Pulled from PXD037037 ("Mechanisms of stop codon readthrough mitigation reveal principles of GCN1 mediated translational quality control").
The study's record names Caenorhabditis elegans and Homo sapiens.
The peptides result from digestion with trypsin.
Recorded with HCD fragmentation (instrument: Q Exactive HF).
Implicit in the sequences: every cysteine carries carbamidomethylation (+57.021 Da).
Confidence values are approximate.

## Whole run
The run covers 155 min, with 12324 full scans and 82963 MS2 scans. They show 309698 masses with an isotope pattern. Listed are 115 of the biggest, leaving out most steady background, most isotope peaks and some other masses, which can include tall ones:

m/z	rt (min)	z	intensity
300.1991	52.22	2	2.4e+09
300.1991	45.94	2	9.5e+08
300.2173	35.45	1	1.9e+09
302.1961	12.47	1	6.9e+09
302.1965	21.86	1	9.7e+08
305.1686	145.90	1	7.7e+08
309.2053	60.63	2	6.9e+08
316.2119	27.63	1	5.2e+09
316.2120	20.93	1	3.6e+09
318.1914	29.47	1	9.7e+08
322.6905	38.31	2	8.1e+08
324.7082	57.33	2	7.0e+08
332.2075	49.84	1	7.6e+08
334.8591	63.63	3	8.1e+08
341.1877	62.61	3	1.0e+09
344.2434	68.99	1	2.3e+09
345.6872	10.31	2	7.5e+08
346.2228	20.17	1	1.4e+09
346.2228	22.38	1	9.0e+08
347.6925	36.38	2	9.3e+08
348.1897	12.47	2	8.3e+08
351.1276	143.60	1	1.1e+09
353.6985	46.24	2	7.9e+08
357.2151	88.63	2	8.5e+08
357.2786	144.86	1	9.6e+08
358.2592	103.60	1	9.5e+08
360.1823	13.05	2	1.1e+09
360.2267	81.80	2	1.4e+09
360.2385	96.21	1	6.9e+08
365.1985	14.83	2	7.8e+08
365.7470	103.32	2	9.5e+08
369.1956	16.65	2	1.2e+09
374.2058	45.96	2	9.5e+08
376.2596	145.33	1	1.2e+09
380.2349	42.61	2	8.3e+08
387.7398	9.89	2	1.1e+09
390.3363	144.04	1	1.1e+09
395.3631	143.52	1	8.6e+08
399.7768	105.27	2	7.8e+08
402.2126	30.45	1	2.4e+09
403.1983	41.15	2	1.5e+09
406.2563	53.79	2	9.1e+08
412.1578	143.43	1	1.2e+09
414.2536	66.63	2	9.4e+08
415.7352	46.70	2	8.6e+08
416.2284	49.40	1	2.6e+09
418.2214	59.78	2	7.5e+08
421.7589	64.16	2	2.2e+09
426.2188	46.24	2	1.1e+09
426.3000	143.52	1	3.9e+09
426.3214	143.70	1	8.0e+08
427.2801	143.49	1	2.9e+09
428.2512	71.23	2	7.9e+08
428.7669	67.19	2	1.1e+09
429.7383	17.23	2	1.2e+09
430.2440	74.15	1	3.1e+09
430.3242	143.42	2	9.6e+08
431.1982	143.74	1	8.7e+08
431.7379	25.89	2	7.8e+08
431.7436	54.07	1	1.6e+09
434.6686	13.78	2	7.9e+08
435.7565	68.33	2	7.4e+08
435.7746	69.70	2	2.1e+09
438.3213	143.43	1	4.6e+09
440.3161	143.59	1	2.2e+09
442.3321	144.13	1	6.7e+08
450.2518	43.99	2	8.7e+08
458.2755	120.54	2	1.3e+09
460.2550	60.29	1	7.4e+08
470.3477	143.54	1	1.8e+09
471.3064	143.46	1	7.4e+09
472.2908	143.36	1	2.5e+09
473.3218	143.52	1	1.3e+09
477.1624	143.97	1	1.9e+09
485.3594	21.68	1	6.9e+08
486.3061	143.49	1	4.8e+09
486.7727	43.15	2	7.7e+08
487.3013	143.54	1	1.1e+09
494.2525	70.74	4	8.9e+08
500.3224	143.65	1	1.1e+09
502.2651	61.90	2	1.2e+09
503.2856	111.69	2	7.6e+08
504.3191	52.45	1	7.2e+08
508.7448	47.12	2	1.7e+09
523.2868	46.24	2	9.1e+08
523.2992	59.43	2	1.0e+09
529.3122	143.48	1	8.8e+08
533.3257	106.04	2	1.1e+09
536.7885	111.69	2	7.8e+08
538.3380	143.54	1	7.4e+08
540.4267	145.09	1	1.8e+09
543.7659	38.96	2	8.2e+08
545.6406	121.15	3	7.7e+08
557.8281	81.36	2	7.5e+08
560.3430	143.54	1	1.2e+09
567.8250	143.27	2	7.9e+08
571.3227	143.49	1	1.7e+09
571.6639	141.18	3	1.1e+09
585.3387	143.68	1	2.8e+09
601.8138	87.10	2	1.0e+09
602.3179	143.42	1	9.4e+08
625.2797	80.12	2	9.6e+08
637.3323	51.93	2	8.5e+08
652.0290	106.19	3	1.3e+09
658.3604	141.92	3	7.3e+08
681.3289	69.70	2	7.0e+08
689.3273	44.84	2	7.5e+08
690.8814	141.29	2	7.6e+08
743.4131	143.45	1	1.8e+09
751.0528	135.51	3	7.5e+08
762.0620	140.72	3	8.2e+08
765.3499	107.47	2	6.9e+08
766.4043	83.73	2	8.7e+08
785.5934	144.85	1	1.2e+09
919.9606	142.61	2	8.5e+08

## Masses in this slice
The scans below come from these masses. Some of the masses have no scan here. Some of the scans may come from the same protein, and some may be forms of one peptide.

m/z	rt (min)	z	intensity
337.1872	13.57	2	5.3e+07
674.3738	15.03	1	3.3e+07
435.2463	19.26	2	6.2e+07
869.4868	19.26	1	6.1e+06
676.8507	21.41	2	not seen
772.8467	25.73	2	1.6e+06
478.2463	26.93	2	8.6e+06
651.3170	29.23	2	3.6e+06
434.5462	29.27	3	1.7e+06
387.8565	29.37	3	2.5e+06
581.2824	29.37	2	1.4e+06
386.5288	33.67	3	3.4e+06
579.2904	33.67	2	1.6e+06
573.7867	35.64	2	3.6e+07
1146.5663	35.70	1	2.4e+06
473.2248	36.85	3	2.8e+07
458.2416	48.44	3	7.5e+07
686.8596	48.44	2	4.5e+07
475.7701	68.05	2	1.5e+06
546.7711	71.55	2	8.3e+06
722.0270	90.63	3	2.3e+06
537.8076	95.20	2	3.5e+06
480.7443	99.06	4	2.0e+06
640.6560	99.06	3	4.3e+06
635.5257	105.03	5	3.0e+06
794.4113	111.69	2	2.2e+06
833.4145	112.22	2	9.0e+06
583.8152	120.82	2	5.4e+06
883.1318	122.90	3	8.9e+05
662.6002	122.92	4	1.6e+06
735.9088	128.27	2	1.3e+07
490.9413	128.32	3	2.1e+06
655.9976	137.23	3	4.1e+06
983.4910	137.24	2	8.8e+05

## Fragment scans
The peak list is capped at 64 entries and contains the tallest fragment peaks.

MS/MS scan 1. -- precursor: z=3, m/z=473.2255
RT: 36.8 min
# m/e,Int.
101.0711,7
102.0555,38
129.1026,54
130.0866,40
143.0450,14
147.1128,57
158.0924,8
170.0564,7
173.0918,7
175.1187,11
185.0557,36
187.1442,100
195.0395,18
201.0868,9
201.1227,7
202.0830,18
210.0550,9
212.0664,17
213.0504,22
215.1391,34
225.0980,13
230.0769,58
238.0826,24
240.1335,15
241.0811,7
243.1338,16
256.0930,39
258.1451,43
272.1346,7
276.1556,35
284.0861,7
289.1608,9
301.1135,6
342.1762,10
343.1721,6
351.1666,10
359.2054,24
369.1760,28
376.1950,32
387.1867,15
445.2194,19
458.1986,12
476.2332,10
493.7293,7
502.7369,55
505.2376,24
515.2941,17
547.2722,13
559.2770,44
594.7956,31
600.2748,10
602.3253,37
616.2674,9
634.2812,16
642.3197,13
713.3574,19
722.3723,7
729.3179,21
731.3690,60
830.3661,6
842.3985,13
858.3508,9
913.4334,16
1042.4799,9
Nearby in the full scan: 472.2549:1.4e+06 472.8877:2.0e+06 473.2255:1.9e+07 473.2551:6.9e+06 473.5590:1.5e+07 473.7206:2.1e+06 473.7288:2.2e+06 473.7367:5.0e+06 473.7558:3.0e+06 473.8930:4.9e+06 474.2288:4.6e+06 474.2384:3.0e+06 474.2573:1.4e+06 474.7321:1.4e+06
First choice: DNALDRADAAEEK
Reliability: 0.99
Ion assignments: b2 at 230.0769 | y1 at 147.1128 | y9 2+ at 502.7369 | y1-H2O at 129.1026 | y10 2+ at 559.2770 | y2-H2O at 258.1451 | y1-NH3 at 130.0866 | Imm-E at 102.0555 | y2 at 276.1556 | y11 2+ at 594.7956 | b2-NH3 at 213.0504 | y8 2+ at 445.2194 | a2 at 202.0830 | b2-H2O at 212.0664 | y3-H2O at 387.1867 | y5 at 547.2722 | internal DRAD at 458.1986 | y4 at 476.2332 | b3-NH3 at 284.0861 | y9-H2O 2+ at 493.7293 | internal DRA at 343.1721 | b3 at 301.1135

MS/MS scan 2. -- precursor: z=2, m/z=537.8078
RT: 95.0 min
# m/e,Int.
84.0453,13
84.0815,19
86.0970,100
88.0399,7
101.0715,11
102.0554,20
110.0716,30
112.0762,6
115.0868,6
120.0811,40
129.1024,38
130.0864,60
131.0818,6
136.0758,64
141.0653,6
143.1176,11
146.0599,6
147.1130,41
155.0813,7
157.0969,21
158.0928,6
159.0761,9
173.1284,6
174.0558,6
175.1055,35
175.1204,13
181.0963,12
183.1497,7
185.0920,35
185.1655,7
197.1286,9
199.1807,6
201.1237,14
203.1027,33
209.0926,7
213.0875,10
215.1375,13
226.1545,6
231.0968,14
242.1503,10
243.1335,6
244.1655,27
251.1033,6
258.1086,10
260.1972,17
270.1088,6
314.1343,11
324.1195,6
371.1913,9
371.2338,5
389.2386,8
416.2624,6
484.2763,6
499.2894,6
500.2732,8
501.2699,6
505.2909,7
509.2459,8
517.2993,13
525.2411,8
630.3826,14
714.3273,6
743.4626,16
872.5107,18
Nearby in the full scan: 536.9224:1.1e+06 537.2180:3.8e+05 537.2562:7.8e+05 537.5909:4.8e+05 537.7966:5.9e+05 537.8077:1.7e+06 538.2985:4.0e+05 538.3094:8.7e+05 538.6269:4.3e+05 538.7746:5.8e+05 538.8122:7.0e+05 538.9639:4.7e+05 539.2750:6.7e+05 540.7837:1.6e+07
First choice: TTELLQELK
Reliability: 0.99
Ion assignments: Imm-L/I at 86.0970 | y1-NH3 at 130.0864 | y1 at 147.1130 | y1-H2O at 129.1024 | b2-H2O at 185.0920 | a2 at 175.1055 | b2 at 203.1027 | Imm-E at 102.0554 | Imm-K-NH3 at 84.0815 | y7 at 872.5107 | y2 at 260.1972 | y6 at 743.4626 | y5 at 630.3826 | internal TE at 231.0968 | Imm-E-H2O at 84.0453 | internal EL-CO at 215.1375 | y4 at 517.2993 | Imm-Q at 101.0715 | b3-H2O at 314.1343 | internal TE-H2O at 213.0875 | internal LQ at 242.1503 | internal QE at 258.1086 | internal LQE at 371.1913 | y3 at 389.2386 | y4-NH3 at 500.2732 | y4-H2O at 499.2894 | internal ELLQ at 484.2763 | internal EL at 243.1335

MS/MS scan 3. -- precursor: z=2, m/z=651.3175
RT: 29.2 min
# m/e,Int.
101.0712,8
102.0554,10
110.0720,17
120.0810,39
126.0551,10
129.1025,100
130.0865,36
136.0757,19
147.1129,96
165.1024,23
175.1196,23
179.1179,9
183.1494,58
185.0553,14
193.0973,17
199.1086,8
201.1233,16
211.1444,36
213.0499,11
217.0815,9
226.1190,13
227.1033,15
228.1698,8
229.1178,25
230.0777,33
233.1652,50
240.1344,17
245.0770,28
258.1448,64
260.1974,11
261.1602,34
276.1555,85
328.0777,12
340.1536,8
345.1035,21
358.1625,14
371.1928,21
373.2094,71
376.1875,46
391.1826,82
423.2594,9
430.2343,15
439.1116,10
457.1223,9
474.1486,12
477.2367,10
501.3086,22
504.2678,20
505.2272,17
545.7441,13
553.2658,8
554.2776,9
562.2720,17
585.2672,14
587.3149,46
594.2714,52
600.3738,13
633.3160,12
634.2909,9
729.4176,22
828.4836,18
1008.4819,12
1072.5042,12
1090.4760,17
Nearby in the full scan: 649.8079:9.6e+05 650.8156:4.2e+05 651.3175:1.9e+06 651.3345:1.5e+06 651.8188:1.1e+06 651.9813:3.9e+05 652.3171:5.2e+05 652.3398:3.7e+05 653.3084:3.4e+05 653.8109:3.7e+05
First choice: DNDEVEVKPEK
Reliability: 0.99
Ion assignments: y1-H2O at 129.1025 | y1 at 147.1129 | y2 at 276.1555 | y3 at 373.2094 | y2-H2O at 258.1448 | y1-NH3 at 130.0865 | b2 at 230.0777 | y6 at 729.4176 | y4 at 501.3086 | b3 at 345.1035 | y7 at 828.4836 | b9-NH3 2+ at 505.2272 | internal EVE at 358.1625 | y5 at 600.3738 | b3-NH3 at 328.0777 | b4 at 474.1486 | b2-NH3 at 213.0499 | Imm-E at 102.0554 | b4-NH3 at 457.1223 | internal EVE-H2O at 340.1536

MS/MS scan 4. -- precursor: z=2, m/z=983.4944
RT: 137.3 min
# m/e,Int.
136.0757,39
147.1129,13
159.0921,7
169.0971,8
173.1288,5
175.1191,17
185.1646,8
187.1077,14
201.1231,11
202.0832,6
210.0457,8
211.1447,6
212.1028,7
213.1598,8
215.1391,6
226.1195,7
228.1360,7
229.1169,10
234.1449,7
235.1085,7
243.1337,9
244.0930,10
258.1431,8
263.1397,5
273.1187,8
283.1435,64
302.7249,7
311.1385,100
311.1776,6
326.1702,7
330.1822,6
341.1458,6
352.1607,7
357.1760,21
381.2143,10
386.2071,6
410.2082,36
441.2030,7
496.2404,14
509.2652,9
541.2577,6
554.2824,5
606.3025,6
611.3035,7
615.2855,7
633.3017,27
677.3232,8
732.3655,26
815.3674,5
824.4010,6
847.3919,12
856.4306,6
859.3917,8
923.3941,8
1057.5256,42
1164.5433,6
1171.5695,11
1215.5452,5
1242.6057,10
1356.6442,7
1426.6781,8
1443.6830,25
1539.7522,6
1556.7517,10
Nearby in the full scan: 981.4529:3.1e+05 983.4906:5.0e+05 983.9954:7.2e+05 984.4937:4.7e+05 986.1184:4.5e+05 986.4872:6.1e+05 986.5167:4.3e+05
First choice: FYVLSNANPLDVHDFSK
Reliability: 0.99
Ion assignments: b2 at 311.1385 | a2 at 283.1435 | y9 at 1057.5256 | Imm-Y at 136.0757 | b3 at 410.2082 | y5 at 633.3017 | y6 at 732.3655 | y13 at 1443.6830 | y4 at 496.2404 | y1 at 147.1129 | y7 at 847.3919 | y10 at 1171.5695 | internal LS at 201.1231 | y14 at 1556.7517 | y11 at 1242.6057 | internal LD at 229.1169 | y3 at 381.2143 | internal PLDVHD at 677.3232 | internal VL-CO at 185.1646 | internal VL at 213.1598 | internal SNA at 273.1187 | y13-NH3 at 1426.6781 | y2 at 234.1449 | internal DVH at 352.1607 | internal NP at 212.1028 | internal FS at 235.1085 | y12 at 1356.6442 | internal PLD at 326.1702 | y5-H2O at 615.2855 | internal SN at 202.0832 | internal PL at 211.1447 | y14-NH3 at 1539.7522 | internal LS-CO at 173.1288 | internal YV at 263.1397

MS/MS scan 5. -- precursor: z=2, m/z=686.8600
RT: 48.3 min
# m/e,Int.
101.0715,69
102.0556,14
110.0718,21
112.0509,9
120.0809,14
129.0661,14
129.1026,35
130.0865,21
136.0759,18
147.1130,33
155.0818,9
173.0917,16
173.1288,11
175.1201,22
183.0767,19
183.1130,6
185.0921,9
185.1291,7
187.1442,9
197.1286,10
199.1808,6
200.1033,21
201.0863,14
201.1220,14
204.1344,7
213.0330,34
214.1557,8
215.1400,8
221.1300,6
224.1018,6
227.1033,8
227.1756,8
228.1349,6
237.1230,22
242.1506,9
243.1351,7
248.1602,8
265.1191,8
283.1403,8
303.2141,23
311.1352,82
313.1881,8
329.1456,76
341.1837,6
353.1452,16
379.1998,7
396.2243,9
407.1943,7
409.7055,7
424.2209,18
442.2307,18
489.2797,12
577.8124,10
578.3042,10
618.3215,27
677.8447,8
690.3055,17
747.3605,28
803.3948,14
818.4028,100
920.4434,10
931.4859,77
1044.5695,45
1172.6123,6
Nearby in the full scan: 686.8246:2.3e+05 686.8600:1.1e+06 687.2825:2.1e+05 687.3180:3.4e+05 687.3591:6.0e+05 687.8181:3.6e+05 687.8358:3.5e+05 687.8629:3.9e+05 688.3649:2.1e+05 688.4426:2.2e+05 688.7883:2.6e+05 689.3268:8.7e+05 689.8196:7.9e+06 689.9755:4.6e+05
First choice: EAQLLAEEADRK
Reliability: 0.99
Ion assignments: y7 at 818.4028 | b3-H2O at 311.1352 | y8 at 931.4859 | b3 at 329.1456 | Imm-Q at 101.0715 | y9 at 1044.5695 | y1-H2O at 129.1026 | y1 at 147.1130 | y6 at 747.3605 | y5 at 618.3215 | y2 at 303.2141 | y1-NH3 at 130.0865 | internal AQ at 200.1033 | b2-H2O at 183.0767 | b4 at 442.2307 | b4-H2O at 424.2209 | a2 at 173.0917 | a1 at 102.0556 | b2 at 201.0863 | y4 at 489.2797 | y10-H2O 2+ at 577.8124 | y10-NH3 2+ at 578.3042 | internal QL at 242.1506 | internal LL at 227.1756 | internal AQL at 313.1881 | internal QL-CO at 214.1557 | internal LA at 185.1291 | y7 2+ at 409.7055 | internal LL-CO at 199.1808

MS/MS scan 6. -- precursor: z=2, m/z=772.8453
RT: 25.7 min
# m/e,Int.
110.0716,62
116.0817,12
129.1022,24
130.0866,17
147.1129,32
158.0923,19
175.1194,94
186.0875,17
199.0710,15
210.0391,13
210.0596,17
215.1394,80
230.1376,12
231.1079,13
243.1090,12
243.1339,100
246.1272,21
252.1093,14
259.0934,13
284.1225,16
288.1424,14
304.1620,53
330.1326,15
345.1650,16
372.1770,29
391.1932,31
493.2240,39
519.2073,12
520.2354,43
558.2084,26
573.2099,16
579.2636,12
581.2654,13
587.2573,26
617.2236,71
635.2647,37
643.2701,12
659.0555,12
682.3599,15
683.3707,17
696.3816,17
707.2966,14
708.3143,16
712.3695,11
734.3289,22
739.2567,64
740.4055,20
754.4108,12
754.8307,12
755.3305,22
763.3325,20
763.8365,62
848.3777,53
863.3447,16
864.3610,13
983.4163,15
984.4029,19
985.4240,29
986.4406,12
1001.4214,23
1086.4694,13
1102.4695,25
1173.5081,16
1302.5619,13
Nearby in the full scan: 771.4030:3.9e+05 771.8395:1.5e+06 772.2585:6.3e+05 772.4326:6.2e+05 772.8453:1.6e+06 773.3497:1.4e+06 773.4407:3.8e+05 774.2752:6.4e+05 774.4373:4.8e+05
First choice: LEEATH[+15.9949]NVDESER
Reliability: 0.70
Ion assignments: b2 at 243.1339 | y1 at 175.1194 | a2 at 215.1394 | Imm-H at 110.0716 | precursor-H2O 2+ at 763.8365 | y2 at 304.1620 | y7 at 848.3777 | y4 at 520.2354 | y5 at 635.2647 | y3 at 391.1932 | b3 at 372.1770 | y10 2+ at 587.2573 | y9 at 1102.4695 | y8 at 1001.4214 | y6 at 734.3289 | y1-NH3 at 158.0923 | y8-NH3 at 984.4029 | y10 at 1173.5081 | y8-H2O at 983.4163 | y12-H2O 2+ at 707.2966 | internal EE at 259.0934 | y11 at 1302.5619 | y11-NH3 2+ at 643.2701

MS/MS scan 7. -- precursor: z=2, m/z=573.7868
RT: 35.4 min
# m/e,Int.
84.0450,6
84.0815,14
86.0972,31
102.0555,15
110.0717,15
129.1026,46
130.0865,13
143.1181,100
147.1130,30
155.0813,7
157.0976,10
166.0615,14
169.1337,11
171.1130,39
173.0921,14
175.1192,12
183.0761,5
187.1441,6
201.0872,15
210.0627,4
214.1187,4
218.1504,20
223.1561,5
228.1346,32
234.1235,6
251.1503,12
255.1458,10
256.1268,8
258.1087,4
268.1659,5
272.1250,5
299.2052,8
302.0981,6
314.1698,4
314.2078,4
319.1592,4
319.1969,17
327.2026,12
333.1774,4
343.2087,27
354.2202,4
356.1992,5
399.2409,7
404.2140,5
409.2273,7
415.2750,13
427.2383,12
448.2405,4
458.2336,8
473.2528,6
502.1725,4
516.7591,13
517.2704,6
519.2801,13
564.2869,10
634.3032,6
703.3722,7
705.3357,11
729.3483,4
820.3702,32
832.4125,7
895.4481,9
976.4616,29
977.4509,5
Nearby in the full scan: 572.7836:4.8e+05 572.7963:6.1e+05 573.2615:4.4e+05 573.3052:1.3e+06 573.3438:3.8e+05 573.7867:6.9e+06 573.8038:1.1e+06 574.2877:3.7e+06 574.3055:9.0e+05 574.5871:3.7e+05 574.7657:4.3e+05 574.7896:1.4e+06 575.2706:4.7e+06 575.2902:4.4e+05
First choice: AVGVDADAETAK
Reliability: 0.99
Ion assignments: a2 at 143.1181 | y1-H2O at 129.1026 | b2 at 171.1130 | y8 at 820.3702 | b3 at 228.1346 | y1 at 147.1130 | y10 at 976.4616 | y2 at 218.1504 | y3 at 319.1969 | internal AE at 201.0872 | Imm-E at 102.0555 | internal TA at 173.0921 | Imm-K-NH3 at 84.0815 | y1-NH3 at 130.0865 | y5 at 519.2801 | b4 at 327.2026 | y7 at 705.3357 | internal VG at 157.0976 | internal TA-H2O at 155.0813 | Imm-E-H2O at 84.0450 | y6 at 634.3032 | internal DAD at 302.0981 | internal GVD at 272.1250 | internal AE-H2O at 183.0761 | y4 at 448.2405 | internal ADA at 258.1087

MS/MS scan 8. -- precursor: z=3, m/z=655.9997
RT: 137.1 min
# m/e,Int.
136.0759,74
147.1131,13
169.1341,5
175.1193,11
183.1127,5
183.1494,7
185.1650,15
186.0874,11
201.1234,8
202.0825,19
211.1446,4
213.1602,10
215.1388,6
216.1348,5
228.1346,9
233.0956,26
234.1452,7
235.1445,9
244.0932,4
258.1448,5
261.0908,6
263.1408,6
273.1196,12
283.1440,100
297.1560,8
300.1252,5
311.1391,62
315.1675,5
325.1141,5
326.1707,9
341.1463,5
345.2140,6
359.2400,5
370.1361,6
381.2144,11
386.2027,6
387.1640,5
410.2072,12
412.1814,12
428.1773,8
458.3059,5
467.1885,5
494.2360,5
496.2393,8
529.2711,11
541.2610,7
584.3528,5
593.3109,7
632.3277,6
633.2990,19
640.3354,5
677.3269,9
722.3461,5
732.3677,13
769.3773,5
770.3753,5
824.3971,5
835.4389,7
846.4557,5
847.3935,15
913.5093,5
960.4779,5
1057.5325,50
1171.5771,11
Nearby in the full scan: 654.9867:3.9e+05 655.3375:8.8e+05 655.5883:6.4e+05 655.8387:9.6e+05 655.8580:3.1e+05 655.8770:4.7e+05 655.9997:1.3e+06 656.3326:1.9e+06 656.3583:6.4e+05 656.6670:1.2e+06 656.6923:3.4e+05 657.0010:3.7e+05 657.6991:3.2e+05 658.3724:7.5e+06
Same neutral mass as scan 4, at another charge and at about the same time. Shared peaks include scan 4's y2, y3, y4, y5, y6, y7, y9 and y10.
First choice: FYVLSNANPLDVHDFSK
Reliability: 0.99
Ion assignments: a2 at 283.1440 | Imm-Y at 136.0759 | b2 at 311.1391 | y9 at 1057.5325 | internal SN at 202.0825 | y5 at 633.2990 | y7 at 847.3935 | internal VL-CO at 185.1650 | y1 at 147.1131 | y6 at 732.3677 | internal SNA at 273.1196 | b3 at 410.2072 | internal NA at 186.0874 | y9 2+ at 529.2711 | y10 at 1171.5771 | y3 at 381.2144 | internal VL at 213.1602 | internal PLD at 326.1707 | internal YV-CO at 235.1445 | internal PLDVHD at 677.3269 | y4 at 496.2393 | internal LS at 201.1234 | internal LSN-H2O at 297.1560 | y2 at 234.1452 | internal PL-CO at 183.1494 | internal LSNA at 386.2027 | internal YV at 263.1408 | internal LSN at 315.1675 | y14-NH3 2+ at 770.3753 | y2-H2O at 216.1348 | internal LS-H2O at 183.1127 | internal SNAN at 387.1640 | y13 2+ at 722.3461 | y8 at 960.4779 | internal DVHD at 467.1885 | internal PL at 211.1446

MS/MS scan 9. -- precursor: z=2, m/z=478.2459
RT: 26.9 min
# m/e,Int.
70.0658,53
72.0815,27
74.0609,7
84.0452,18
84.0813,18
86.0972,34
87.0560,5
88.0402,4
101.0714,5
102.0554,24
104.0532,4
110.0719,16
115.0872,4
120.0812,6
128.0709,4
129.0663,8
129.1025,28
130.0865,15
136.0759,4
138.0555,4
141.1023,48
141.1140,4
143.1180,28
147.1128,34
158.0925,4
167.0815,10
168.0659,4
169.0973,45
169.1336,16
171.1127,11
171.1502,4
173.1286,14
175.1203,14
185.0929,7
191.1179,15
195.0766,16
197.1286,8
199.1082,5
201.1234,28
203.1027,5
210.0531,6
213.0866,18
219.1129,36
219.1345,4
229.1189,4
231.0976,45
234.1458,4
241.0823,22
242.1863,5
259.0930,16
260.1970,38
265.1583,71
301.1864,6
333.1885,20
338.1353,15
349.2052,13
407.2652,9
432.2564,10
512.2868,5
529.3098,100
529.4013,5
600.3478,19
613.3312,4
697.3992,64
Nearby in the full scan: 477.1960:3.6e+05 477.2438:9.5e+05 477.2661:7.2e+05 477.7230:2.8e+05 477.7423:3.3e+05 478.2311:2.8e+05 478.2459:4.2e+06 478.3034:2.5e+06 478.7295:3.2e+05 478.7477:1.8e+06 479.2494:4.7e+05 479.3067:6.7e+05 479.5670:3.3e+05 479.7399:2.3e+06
First choice: EEPAPVGTR
Reliability: 0.99
Ion assignments: y5 at 529.3098 | y5 2+ at 265.1583 | y7 at 697.3992 | Imm-P at 70.0658 | internal PA-CO at 141.1023 | a2 at 231.0976 | internal PA at 169.0973 | Imm-V at 72.0815 | a1 at 102.0554 | b2-H2O at 241.0823 | y3 at 333.1885 | y6 at 600.3478 | Imm-E-H2O at 84.0452 | b2 at 259.0930 | internal PV-CO at 169.1336 | b3-H2O at 338.1353 | y1 at 175.1203 | y7 2+ at 349.2052 | y4 at 432.2564 | internal PV at 197.1286 | Imm-T at 74.0609 | y5-NH3 at 512.2868 | y1-NH3 at 158.0925

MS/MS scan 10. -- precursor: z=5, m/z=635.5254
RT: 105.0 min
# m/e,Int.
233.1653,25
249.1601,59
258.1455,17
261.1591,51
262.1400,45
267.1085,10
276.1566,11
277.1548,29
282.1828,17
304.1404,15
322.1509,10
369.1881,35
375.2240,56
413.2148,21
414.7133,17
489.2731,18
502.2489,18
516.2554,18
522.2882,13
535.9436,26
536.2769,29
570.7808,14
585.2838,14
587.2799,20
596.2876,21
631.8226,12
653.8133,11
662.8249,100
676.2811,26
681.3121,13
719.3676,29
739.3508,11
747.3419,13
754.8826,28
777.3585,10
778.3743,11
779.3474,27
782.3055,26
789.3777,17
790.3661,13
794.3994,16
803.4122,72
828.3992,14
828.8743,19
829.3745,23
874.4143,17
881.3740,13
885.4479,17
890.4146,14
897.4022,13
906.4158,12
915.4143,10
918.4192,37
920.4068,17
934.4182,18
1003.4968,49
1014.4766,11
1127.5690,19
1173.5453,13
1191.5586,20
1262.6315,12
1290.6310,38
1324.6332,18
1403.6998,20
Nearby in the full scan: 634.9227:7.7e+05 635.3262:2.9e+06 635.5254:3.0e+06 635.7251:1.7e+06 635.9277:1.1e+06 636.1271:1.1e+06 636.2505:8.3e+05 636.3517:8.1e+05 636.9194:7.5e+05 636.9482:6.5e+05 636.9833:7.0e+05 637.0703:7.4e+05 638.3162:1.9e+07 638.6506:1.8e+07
First choice: YLEANDRIESVLYPALPSHPQHEVHEK as its M+2 isotope
Reliability: 0.99
Ion assignments: y11 2+ at 662.8249 | y14 2+ at 803.4122 | a2 at 249.1601 | y8 at 1003.4968 | b11 at 1290.6310 | y14 3+ 13C at 536.2769 | b2 at 277.1548 | y12 2+ at 719.3676 | y13 2+ at 754.8826 | y14 3+ at 535.9436 | b10 2+ at 596.2876 | y3 at 413.2148 | b10-H2O 2+ at 587.2799 | b10 at 1191.5586 | b12 at 1403.6998 | y8 2+ at 502.2489 | y11 at 1324.6332 | internal PAL at 282.1828 | y2-H2O at 258.1455 | y14-H2O 2+ at 794.3994 | internal PSH-H2O at 304.1404 | y9 2+ at 570.7808 | b10-H2O at 1173.5453 | a11 at 1262.6315 | y11-H2O 2+ at 653.8133 | y6 at 778.3743 | y2 at 276.1566 | internal PSH at 322.1509 | internal HE at 267.1085

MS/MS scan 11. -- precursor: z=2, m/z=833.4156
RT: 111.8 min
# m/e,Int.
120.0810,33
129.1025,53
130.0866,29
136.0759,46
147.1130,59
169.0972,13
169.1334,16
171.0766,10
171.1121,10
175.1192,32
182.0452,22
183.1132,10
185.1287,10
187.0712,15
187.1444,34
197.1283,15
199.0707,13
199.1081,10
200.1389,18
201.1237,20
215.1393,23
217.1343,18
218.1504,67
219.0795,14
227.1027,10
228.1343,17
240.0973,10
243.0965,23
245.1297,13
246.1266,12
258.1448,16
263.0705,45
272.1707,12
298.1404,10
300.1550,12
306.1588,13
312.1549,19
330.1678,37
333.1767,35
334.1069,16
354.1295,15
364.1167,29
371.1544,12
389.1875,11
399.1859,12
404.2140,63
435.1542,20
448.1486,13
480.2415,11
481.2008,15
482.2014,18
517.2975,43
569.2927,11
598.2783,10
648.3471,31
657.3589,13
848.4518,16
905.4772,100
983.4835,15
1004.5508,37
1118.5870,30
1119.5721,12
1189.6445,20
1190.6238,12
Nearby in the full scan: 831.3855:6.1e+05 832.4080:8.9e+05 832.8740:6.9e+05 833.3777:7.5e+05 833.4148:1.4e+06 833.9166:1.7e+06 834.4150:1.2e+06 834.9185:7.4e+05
First choice: ITDM[+15.9949]ANVGSLMIADAK
Reliability: 0.99
Ion assignments: y9 at 905.4772 | y2 at 218.1504 | y4 at 404.2140 | y1 at 147.1130 | y1-H2O at 129.1025 | internal DM[+15.9949] at 263.0705 | y5 at 517.2975 | b3 at 330.1678 | y10 at 1004.5508 | y3 at 333.1767 | a2 at 187.1444 | y6 at 648.3471 | y11 at 1118.5870 | y1-NH3 at 130.0866 | internal TDM[+15.9949] at 364.1167 | b2 at 215.1393 | internal TDM[+15.9949]A at 435.1542 | y2-NH3 at 201.1237 | b3-H2O at 312.1549 | y2-H2O at 200.1389 | y8 at 848.4518 | internal DM[+15.9949]A at 334.1069 | internal GSL at 258.1448 | b2-H2O at 197.1283 | internal AD at 187.0712 | internal M[+15.9949]A at 219.0795 | internal DM[+15.9949]AN at 448.1486 | internal LM at 245.1297 | internal IAD at 300.1550 | internal GSLM at 389.1875 | internal IA at 185.1287

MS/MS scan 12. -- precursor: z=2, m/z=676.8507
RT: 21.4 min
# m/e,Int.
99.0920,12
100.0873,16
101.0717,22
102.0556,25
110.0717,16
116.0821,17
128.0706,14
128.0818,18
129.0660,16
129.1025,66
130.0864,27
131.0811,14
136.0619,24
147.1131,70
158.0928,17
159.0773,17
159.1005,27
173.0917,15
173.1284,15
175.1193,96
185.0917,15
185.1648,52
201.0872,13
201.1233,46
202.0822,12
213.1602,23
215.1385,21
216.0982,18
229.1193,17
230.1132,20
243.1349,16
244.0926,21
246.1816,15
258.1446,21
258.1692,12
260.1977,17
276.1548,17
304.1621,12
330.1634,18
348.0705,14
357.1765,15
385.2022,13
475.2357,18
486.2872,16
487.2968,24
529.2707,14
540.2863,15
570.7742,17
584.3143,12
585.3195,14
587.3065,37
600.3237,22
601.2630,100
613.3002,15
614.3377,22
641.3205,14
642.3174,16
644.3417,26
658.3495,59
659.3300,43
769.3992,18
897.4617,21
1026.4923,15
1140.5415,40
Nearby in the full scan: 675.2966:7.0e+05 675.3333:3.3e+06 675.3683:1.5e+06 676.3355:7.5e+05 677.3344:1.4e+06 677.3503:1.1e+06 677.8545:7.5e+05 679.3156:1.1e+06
First choice: IVNEQTQHVER
Reliability: 0.99
Ion assignments: y1 at 175.1193 | a2 at 185.1648 | y9 at 1140.5415 | Imm-E at 102.0556 | b2 at 213.1602 | Imm-Q at 101.0717 | y7 at 897.4617 | y6 at 769.3992 | y9 2+ at 570.7742 | y1-NH3 at 158.0928 | Imm-H at 110.0717 | y8 at 1026.4923 | y4 at 540.2863 | y6 2+ at 385.2022 | y2 at 304.1621

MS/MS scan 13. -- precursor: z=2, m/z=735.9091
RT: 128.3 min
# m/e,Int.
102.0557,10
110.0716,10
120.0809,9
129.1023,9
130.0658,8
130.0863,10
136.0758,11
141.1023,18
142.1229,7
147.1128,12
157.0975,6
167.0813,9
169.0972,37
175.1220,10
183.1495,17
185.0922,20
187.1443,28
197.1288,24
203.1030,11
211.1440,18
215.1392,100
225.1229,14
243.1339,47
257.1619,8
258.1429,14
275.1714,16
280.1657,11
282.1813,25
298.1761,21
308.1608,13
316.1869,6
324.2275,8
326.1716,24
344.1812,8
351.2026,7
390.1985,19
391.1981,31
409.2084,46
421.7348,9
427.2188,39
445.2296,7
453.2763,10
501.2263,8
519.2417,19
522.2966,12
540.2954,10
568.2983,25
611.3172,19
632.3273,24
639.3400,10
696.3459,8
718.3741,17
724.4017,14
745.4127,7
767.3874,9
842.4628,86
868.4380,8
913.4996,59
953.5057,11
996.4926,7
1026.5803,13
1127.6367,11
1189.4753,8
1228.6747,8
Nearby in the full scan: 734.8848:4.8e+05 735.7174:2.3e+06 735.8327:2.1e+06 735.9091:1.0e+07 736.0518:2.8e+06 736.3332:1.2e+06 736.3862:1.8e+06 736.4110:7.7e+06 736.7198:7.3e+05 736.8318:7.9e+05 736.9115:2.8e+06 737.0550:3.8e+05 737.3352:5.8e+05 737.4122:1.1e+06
First choice: ELTTIAPLLEDQK
Reliability: 0.99
Ion assignments: a2 at 215.1392 | y7 at 842.4628 | y8 at 913.4996 | b2 at 243.1339 | b4-H2O at 427.2188 | internal AP at 169.0972 | internal IAP at 282.1813 | internal PLLED at 568.2983 | b3-H2O at 326.1716 | y5 at 632.3273 | internal TT-H2O at 185.0922 | y3 at 390.1985 | y4 at 519.2417 | internal AP-CO at 141.1023 | internal PL at 211.1440 | internal PL-CO at 183.1495 | y2 at 275.1714 | b2-H2O at 225.1229 | y2-NH3 at 258.1429 | y9 at 1026.5803 | y1 at 147.1128 | internal TT at 203.1030 | y10 at 1127.6367 | a1 at 102.0557 | y1-NH3 at 130.0863 | y1-H2O at 129.1023 | y7 2+ at 421.7348 | b3 at 344.1812 | y11 at 1228.6747 | internal PLL at 324.2275 | y2-H2O at 257.1619 | y4-H2O at 501.2263 | y6 at 745.4127 | b4 at 445.2296 | a3 at 316.1869

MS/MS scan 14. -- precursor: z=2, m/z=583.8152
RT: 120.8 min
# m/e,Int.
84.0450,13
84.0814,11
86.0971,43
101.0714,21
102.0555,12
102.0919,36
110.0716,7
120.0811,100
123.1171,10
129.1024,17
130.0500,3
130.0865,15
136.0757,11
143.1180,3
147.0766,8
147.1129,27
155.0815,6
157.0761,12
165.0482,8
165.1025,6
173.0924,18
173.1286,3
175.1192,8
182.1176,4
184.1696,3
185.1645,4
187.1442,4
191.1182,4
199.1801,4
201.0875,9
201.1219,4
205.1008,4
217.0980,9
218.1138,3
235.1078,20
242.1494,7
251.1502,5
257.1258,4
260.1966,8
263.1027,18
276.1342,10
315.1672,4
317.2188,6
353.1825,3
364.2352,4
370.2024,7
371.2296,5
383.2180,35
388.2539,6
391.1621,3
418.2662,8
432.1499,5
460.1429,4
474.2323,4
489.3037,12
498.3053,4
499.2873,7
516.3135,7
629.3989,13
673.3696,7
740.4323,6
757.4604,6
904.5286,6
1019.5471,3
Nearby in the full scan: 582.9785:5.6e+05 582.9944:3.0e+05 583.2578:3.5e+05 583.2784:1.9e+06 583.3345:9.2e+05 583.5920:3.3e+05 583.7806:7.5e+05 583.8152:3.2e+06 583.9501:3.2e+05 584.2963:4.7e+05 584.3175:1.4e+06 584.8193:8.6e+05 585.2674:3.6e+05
First choice: FDFQIQQLK
Reliability: 0.99
Ion assignments: Imm-F at 120.0811 | Imm-L/I at 86.0971 | y1 at 147.1129 | Imm-Q at 101.0714 | a2 at 235.1078 | b2 at 263.1027 | y1-H2O at 129.1024 | y1-NH3 at 130.0865 | y5 at 629.3989 | Imm-Q-NH3 at 84.0450 | Imm-K-NH3 at 84.0814 | internal FQ at 276.1342 | y2 at 260.1966 | y4-NH3 at 499.2873 | y4 at 516.3135 | internal QI at 242.1494 | y7 at 904.5286 | y6 at 757.4604 | y6-NH3 at 740.4323 | y3 at 388.2539 | y3-NH3 at 371.2296 | y4-H2O at 498.3053 | internal QQ at 257.1258 | y8 at 1019.5471 | internal DFQ at 391.1621

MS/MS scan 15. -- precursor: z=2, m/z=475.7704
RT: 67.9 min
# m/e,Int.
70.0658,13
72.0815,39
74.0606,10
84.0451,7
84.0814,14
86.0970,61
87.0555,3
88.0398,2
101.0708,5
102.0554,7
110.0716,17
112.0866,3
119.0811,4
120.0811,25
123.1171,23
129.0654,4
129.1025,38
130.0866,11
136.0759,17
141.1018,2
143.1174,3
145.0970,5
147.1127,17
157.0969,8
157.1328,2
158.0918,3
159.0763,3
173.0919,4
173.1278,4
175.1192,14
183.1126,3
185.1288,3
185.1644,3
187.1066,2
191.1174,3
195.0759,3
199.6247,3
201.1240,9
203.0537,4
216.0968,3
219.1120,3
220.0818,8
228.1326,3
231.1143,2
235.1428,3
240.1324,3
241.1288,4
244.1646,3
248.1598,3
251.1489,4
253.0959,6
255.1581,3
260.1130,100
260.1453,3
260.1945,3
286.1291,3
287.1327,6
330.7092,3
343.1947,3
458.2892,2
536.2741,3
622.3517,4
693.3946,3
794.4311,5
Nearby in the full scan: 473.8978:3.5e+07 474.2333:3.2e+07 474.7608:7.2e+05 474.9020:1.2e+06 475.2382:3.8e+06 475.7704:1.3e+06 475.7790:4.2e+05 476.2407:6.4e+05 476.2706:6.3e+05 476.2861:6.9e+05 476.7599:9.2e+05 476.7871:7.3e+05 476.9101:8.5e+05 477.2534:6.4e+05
First choice: GVTAFNTIK
Reliability: 0.98
Ion assignments: Imm-L/I at 86.0970 | Imm-V at 72.0815 | a2 at 129.1025 | Imm-F at 120.0811 | y1 at 147.1127 | Imm-K-NH3 at 84.0814 | y1-NH3 at 130.0866 | Imm-T at 74.0606 | b2 at 157.0969 | y7 at 794.4311 | y5 at 622.3517 | b3-H2O at 240.1324 | Imm-N at 87.0555 | y2 at 260.1945 | y6 at 693.3946

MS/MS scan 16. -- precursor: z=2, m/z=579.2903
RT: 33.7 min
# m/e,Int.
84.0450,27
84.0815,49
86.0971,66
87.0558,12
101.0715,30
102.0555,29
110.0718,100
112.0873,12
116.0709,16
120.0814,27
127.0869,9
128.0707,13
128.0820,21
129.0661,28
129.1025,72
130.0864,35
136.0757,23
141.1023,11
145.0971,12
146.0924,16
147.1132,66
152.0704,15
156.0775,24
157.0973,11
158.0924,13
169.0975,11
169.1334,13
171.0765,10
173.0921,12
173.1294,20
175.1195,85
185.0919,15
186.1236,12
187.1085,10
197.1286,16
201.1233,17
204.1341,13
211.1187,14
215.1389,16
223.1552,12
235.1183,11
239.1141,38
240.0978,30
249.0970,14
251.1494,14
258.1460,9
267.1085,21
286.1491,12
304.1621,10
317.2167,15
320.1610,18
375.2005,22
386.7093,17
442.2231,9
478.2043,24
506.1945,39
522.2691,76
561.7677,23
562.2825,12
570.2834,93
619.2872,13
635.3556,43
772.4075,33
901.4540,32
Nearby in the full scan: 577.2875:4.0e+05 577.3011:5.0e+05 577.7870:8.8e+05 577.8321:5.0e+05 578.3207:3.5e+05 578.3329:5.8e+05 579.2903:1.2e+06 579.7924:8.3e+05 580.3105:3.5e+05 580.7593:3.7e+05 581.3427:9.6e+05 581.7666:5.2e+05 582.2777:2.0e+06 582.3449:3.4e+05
First choice: QQEHIFAER
Reliability: 0.99
Ion assignments: Imm-H at 110.0718 | precursor-H2O 2+ at 570.2834 | y1 at 175.1195 | y4 at 522.2691 | Imm-L/I at 86.0971 | y5 at 635.3556 | b2-H2O at 239.1141 | y6 at 772.4075 | y7 at 901.4540 | a1 at 101.0715 | b2-NH3 at 240.0978 | Imm-E at 102.0555 | Imm-F at 120.0814 | Imm-E-H2O at 84.0450 | y3 at 375.2005 | internal EH at 267.1085 | y6 2+ at 386.7093 | internal EH-H2O at 249.0970 | internal HI at 251.1494 | b5-NH3 at 619.2872 | y1-NH3 at 158.0924 | internal HI-CO at 223.1552 | y2-H2O at 286.1491 | Imm-R-NH3 at 112.0873 | y2 at 304.1621 | y7-H2O 2+ at 442.2231

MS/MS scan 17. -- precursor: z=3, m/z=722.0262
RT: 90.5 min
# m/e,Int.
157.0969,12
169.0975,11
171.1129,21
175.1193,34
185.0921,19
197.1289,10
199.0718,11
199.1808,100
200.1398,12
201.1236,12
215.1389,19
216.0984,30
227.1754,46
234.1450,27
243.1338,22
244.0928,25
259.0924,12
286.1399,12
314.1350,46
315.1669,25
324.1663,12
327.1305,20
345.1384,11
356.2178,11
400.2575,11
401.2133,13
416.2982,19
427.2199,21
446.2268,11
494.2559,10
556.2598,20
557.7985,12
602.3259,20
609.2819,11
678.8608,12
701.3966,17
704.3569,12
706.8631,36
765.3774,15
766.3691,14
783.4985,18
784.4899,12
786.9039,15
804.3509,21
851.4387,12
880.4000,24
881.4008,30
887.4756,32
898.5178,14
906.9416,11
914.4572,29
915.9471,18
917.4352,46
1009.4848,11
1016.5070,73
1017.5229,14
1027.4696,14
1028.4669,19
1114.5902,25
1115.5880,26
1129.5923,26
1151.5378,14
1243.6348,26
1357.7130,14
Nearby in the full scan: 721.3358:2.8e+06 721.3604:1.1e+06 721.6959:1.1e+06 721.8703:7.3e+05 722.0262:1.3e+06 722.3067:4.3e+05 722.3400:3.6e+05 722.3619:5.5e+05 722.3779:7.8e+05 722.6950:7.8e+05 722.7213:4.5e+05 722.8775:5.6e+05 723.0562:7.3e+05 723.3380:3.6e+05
First choice: unknown

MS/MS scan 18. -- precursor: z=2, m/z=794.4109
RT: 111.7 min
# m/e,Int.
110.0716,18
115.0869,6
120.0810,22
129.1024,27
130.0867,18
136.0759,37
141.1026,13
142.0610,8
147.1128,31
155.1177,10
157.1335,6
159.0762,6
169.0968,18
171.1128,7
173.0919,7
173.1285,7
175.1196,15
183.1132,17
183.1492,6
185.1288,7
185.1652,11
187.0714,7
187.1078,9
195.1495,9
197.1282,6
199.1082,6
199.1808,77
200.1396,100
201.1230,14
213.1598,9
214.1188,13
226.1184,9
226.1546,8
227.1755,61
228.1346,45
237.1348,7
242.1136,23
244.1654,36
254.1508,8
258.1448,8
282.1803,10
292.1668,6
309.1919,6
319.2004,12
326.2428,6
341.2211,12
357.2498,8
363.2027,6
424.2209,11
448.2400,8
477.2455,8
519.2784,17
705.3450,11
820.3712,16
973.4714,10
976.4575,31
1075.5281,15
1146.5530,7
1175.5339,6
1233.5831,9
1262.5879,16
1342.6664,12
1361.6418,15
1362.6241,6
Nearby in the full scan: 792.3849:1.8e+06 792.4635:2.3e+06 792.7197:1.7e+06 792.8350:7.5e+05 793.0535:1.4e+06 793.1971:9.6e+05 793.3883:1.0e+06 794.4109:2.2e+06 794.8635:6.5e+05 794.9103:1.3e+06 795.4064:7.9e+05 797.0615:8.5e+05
First choice: IIVSSDGDTDDLLPK
Reliability: 0.99
Ion assignments: a2 at 199.1808 | b2 at 227.1755 | y2 at 244.1654 | y1 at 147.1128 | y1-H2O at 129.1024 | y1-NH3 at 130.0867 | y13 at 1361.6418 | y3 at 357.2498 | y2-H2O at 226.1546 | y11 at 1175.5339 | b3 at 326.2428

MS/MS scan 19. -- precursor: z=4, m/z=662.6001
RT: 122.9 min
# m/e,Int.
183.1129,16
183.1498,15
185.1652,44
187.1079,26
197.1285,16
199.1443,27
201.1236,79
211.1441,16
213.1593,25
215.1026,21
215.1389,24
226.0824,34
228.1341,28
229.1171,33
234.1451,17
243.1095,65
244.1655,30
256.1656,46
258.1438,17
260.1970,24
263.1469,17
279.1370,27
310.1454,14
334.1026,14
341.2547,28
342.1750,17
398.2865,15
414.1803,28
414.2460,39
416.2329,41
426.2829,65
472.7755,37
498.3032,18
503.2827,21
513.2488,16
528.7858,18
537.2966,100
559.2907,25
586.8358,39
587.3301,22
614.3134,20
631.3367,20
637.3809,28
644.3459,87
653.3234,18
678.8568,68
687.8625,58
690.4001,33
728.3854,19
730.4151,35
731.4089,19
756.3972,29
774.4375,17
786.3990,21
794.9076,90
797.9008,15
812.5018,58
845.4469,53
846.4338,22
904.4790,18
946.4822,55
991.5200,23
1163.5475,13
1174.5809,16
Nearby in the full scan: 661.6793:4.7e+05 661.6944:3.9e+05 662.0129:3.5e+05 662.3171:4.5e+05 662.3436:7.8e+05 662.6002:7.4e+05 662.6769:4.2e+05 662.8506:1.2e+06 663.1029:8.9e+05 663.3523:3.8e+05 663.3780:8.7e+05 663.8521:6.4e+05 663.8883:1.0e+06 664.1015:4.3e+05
First choice: RVAVPNHGLEVDSVDLTDVQNLEK
Reliability: 0.99
Ion assignments: b10 2+ at 537.2966 | b15 2+ at 794.9076 | b12 2+ at 644.3459 | internal EV-CO at 201.1236 | b13-H2O 2+ at 678.8568 | internal QN at 243.1095 | b4 at 426.2829 | b13 2+ at 687.8625 | y8 at 946.4822 | y7 at 845.4469 | b8 2+ at 416.2329 | b11 2+ at 586.8358 | b9 2+ at 472.7755 | y6 at 730.4151 | internal EV at 229.1171 | internal VQ at 228.1341 | b6 at 637.3809 | internal SV at 187.1079 | internal LT at 215.1389 | internal VD at 215.1026 | b15-NH3 2+ at 786.3990 | y4 at 503.2827 | y5-NH3 at 614.3134 | y5 at 631.3367 | b14-H2O 2+ at 728.3854 | b10-NH3 2+ at 528.7858 | b7 at 774.4375 | internal VQN at 342.1750 | y2-H2O at 258.1438 | internal VP at 197.1285 | y10 at 1174.5809 | a4 at 398.2865

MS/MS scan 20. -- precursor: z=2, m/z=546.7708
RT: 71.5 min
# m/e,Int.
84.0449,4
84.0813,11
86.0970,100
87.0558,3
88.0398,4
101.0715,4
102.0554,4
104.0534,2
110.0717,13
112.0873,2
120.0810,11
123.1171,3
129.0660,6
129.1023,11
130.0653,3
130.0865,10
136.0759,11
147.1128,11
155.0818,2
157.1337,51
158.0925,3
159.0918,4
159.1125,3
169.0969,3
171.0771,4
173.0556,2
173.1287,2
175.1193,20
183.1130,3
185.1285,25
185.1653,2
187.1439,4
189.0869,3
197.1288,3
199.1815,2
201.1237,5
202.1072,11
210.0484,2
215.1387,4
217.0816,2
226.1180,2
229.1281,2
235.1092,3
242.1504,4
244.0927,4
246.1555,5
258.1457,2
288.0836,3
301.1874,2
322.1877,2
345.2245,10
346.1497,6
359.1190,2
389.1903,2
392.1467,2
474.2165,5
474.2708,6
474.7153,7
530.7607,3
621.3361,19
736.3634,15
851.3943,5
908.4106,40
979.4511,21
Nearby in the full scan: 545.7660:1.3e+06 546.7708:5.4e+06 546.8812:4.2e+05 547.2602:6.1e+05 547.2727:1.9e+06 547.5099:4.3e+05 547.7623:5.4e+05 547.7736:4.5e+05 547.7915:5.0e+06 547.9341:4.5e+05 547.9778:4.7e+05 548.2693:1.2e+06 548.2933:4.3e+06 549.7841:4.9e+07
First choice: LAGDDFEVAR
Reliability: 0.99
Ion assignments: Imm-L/I at 86.0970 | a2 at 157.1337 | y8 at 908.4106 | b2 at 185.1285 | y9 at 979.4511 | y1 at 175.1193 | y5 at 621.3361 | y6 at 736.3634 | Imm-F at 120.0810 | y3 at 345.2245 | internal AG at 129.0660 | y4 at 474.2708 | y7 at 851.3943 | y2 at 246.1555 | Imm-E-H2O at 84.0449 | Imm-E at 102.0554 | internal AGD at 244.0927 | b3 at 242.1504 | internal AG-CO at 101.0715 | Imm-D at 88.0398 | y1-NH3 at 158.0925 | internal GDD at 288.0836 | internal GD at 173.0556 | internal DFE at 392.1467 | y2-NH3 at 229.1281 | internal AGDD at 359.1190 | Imm-R-NH3 at 112.0873

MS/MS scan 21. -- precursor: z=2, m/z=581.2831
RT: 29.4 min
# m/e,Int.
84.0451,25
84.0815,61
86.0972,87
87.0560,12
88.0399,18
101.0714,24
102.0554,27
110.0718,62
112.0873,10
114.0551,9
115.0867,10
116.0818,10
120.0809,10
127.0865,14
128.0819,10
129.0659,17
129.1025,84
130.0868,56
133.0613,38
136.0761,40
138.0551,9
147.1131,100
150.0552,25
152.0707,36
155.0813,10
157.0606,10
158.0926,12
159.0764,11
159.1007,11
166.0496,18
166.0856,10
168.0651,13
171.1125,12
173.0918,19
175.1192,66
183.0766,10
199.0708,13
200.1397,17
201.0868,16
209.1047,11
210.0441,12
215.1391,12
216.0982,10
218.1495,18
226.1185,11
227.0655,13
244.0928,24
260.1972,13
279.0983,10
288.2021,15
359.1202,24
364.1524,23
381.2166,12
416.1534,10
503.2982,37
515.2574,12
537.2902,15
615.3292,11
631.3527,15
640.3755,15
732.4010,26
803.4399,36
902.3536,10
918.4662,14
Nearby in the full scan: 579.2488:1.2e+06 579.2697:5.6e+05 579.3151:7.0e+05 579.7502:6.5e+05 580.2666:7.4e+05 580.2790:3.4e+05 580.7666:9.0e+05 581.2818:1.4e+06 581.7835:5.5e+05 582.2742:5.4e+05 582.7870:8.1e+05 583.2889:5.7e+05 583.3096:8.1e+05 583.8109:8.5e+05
First choice: DQDYHATAIK
Reliability: 0.99
Ion assignments: y1 at 147.1131 | Imm-L/I at 86.0972 | y1-H2O at 129.1025 | Imm-H at 110.0718 | Imm-K-NH3 at 84.0815 | y1-NH3 at 130.0868 | Imm-Y at 136.0761 | y7 at 803.4399 | Imm-Q-NH3 at 84.0451 | Imm-Q at 101.0714 | b3 at 359.1202 | b2 at 244.0928 | a1 at 88.0399 | y6 at 640.3755 | y8 at 918.4662 | y2 at 260.1972 | b2-NH3 at 227.0655 | y9-NH3 2+ at 515.2574 | b8 at 902.3536 | a2 at 216.0982 | internal DYH at 416.1534

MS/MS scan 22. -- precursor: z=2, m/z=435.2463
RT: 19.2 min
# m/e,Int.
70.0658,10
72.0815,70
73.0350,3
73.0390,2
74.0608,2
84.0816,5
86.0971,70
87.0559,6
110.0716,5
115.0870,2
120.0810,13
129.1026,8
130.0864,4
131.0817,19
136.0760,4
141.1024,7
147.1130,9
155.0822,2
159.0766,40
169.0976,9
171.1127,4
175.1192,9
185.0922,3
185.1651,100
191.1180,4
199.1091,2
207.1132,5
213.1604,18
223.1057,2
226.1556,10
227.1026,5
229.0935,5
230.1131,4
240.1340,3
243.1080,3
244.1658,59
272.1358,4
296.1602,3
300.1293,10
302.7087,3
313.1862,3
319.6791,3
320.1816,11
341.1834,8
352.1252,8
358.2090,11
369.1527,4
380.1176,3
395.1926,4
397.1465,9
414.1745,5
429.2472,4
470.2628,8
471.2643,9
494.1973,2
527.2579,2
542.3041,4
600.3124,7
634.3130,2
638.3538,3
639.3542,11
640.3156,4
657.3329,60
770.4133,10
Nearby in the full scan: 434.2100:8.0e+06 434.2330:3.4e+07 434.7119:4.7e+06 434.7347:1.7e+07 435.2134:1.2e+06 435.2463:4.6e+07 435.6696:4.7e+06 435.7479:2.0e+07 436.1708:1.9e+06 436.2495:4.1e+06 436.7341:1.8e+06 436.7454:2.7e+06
First choice: VLGGNANPK
Reliability: 0.99
Ion assignments: a2 at 185.1651 | Imm-L/I at 86.0971 | Imm-V at 72.0815 | y7 at 657.3329 | y2 at 244.1658 | b2 at 213.1604 | y3 at 358.2090 | y8 at 770.4133 | y2-H2O at 226.1556 | internal NAN at 300.1293 | Imm-P at 70.0658 | y1 at 147.1130 | y3-NH3 at 341.1834 | y1-H2O at 129.1026 | y6 at 600.3124 | Imm-N at 87.0559 | internal GGN at 229.0935 | Imm-K-NH3 at 84.0816 | internal LG at 171.1127 | y1-NH3 at 130.0864 | y4 at 429.2472 | internal GNA at 243.1080

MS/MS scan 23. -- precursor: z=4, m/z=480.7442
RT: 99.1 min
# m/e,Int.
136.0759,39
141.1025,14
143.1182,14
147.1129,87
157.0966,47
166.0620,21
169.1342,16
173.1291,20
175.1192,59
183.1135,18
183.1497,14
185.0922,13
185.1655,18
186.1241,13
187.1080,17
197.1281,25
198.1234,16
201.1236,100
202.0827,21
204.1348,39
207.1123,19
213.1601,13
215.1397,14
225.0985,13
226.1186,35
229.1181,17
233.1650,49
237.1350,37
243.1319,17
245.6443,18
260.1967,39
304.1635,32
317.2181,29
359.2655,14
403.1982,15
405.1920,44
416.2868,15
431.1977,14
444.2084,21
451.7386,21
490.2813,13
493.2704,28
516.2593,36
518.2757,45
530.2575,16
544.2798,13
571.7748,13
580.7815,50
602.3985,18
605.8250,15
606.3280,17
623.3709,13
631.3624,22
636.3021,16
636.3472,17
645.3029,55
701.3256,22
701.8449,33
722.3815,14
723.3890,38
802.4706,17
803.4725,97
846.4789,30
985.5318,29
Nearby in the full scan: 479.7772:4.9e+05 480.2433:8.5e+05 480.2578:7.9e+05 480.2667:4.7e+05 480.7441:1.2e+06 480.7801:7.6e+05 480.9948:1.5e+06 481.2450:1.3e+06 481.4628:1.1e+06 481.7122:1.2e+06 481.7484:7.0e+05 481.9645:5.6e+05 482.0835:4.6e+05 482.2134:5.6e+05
First choice: RM[+15.9949]TLLEEELERAEER
Reliability: 0.99
Ion assignments: y1 at 175.1192 | y10 2+ at 645.3029 | y9 2+ at 580.7815 | b4 at 518.2757 | b3 at 405.1920 | y8 2+ at 516.2593 | y11 2+ at 701.8449 | y2 at 304.1635 | b5 at 631.3624 | y7 2+ at 451.7386 | y10-H2O 2+ at 636.3021 | a4 at 490.2813 | y9-H2O 2+ at 571.7748

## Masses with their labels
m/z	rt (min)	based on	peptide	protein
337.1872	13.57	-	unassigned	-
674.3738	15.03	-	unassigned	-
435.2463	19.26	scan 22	VLGGNANPK	rplp-2.2
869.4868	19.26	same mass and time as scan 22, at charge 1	VLGGNANPK	rplp-2.2
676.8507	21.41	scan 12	IVNEQTQHVER	pals-14
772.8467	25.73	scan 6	LEEATH[+15.9949]NVDESER (uncertain)	lev-11, if the peptide is right
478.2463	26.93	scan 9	EEPAPVGTR	uba-2
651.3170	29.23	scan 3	DNDEVEVKPEK	vrk-1
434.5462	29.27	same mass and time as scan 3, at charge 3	DNDEVEVKPEK	vrk-1
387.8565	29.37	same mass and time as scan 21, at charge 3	DQDYHATAIK	pals-14
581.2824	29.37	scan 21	DQDYHATAIK	pals-14
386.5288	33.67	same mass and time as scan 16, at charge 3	QQEHIFAER	egl-4
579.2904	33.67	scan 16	QQEHIFAER	egl-4
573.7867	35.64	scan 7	AVGVDADAETAK	rplp-2.2
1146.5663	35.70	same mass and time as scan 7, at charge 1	AVGVDADAETAK	rplp-2.2
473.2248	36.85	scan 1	DNALDRADAAEEK	lev-11
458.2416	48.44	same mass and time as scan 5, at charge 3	EAQLLAEEADRK	lev-11
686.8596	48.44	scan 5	EAQLLAEEADRK	lev-11
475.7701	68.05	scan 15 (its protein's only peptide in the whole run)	GVTAFNTIK	C29E4.12 (rests on one peptide)
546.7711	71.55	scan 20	LAGDDFEVAR	uba-2
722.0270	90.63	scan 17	unassigned	-
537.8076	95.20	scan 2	TTELLQELK	pals-14
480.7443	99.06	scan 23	RM[+15.9949]TLLEEELERAEER	lev-11
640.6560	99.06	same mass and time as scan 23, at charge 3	RM[+15.9949]TLLEEELERAEER	lev-11
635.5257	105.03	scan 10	YLEANDRIESVLYPALPSHPQHEVHEK as its M+2 isotope	cth-2
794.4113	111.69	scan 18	IIVSSDGDTDDLLPK	uba-2
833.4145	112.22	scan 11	ITDM[+15.9949]ANVGSLMIADAK	lmtr-5
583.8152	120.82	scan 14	FDFQIQQLK	pals-14
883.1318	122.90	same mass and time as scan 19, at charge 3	RVAVPNHGLEVDSVDLTDVQNLEK	cth-2
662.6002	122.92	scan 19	RVAVPNHGLEVDSVDLTDVQNLEK	cth-2
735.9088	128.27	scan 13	ELTTIAPLLEDQK	Proteoglycan 4 (Q23330)
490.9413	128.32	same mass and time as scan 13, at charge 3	ELTTIAPLLEDQK	Proteoglycan 4 (Q23330)
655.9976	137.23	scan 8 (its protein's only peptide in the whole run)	FYVLSNANPLDVHDFSK	pept-2 (rests on one peptide)
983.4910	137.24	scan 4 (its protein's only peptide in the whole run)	FYVLSNANPLDVHDFSK	pept-2 (rests on one peptide)

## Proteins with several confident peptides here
- Scans 1, 5 and 23: 3 peptides of Tropomyosin isoforms a/b/d/f (lev-11, Q22866). These scans cover residues 16-28, 91-105 and 150-161 of its 284 residues. Scan 6 may belong here too.
- Scans 2, 12, 14 and 21: 4 peptides of Protein containing ALS2cr12 (ALS2CR12) signature (pals-14, G5ED04). These scans cover residues 35-45, 210-218, 225-234 and 250-258 of its 355 residues.
- Scans 7 and 22: 2 peptides of Large ribosomal subunit protein P2 (rplp-2.2, Q9U1X9). These scans cover residues 11-19 and 29-40 of its 110 residues.
- Scans 9, 18 and 20: 3 peptides of SUMO-activating enzyme subunit uba-2 (uba-2, Q9NAN1). These scans cover residues 229-237, 478-492 and 526-535 of its 582 residues.
- Scans 10 and 19: 2 peptides of Putative cystathionine gamma-lyase 2 (cth-2, P55216). These scans cover residues 112-135 and 270-296 of its 392 residues.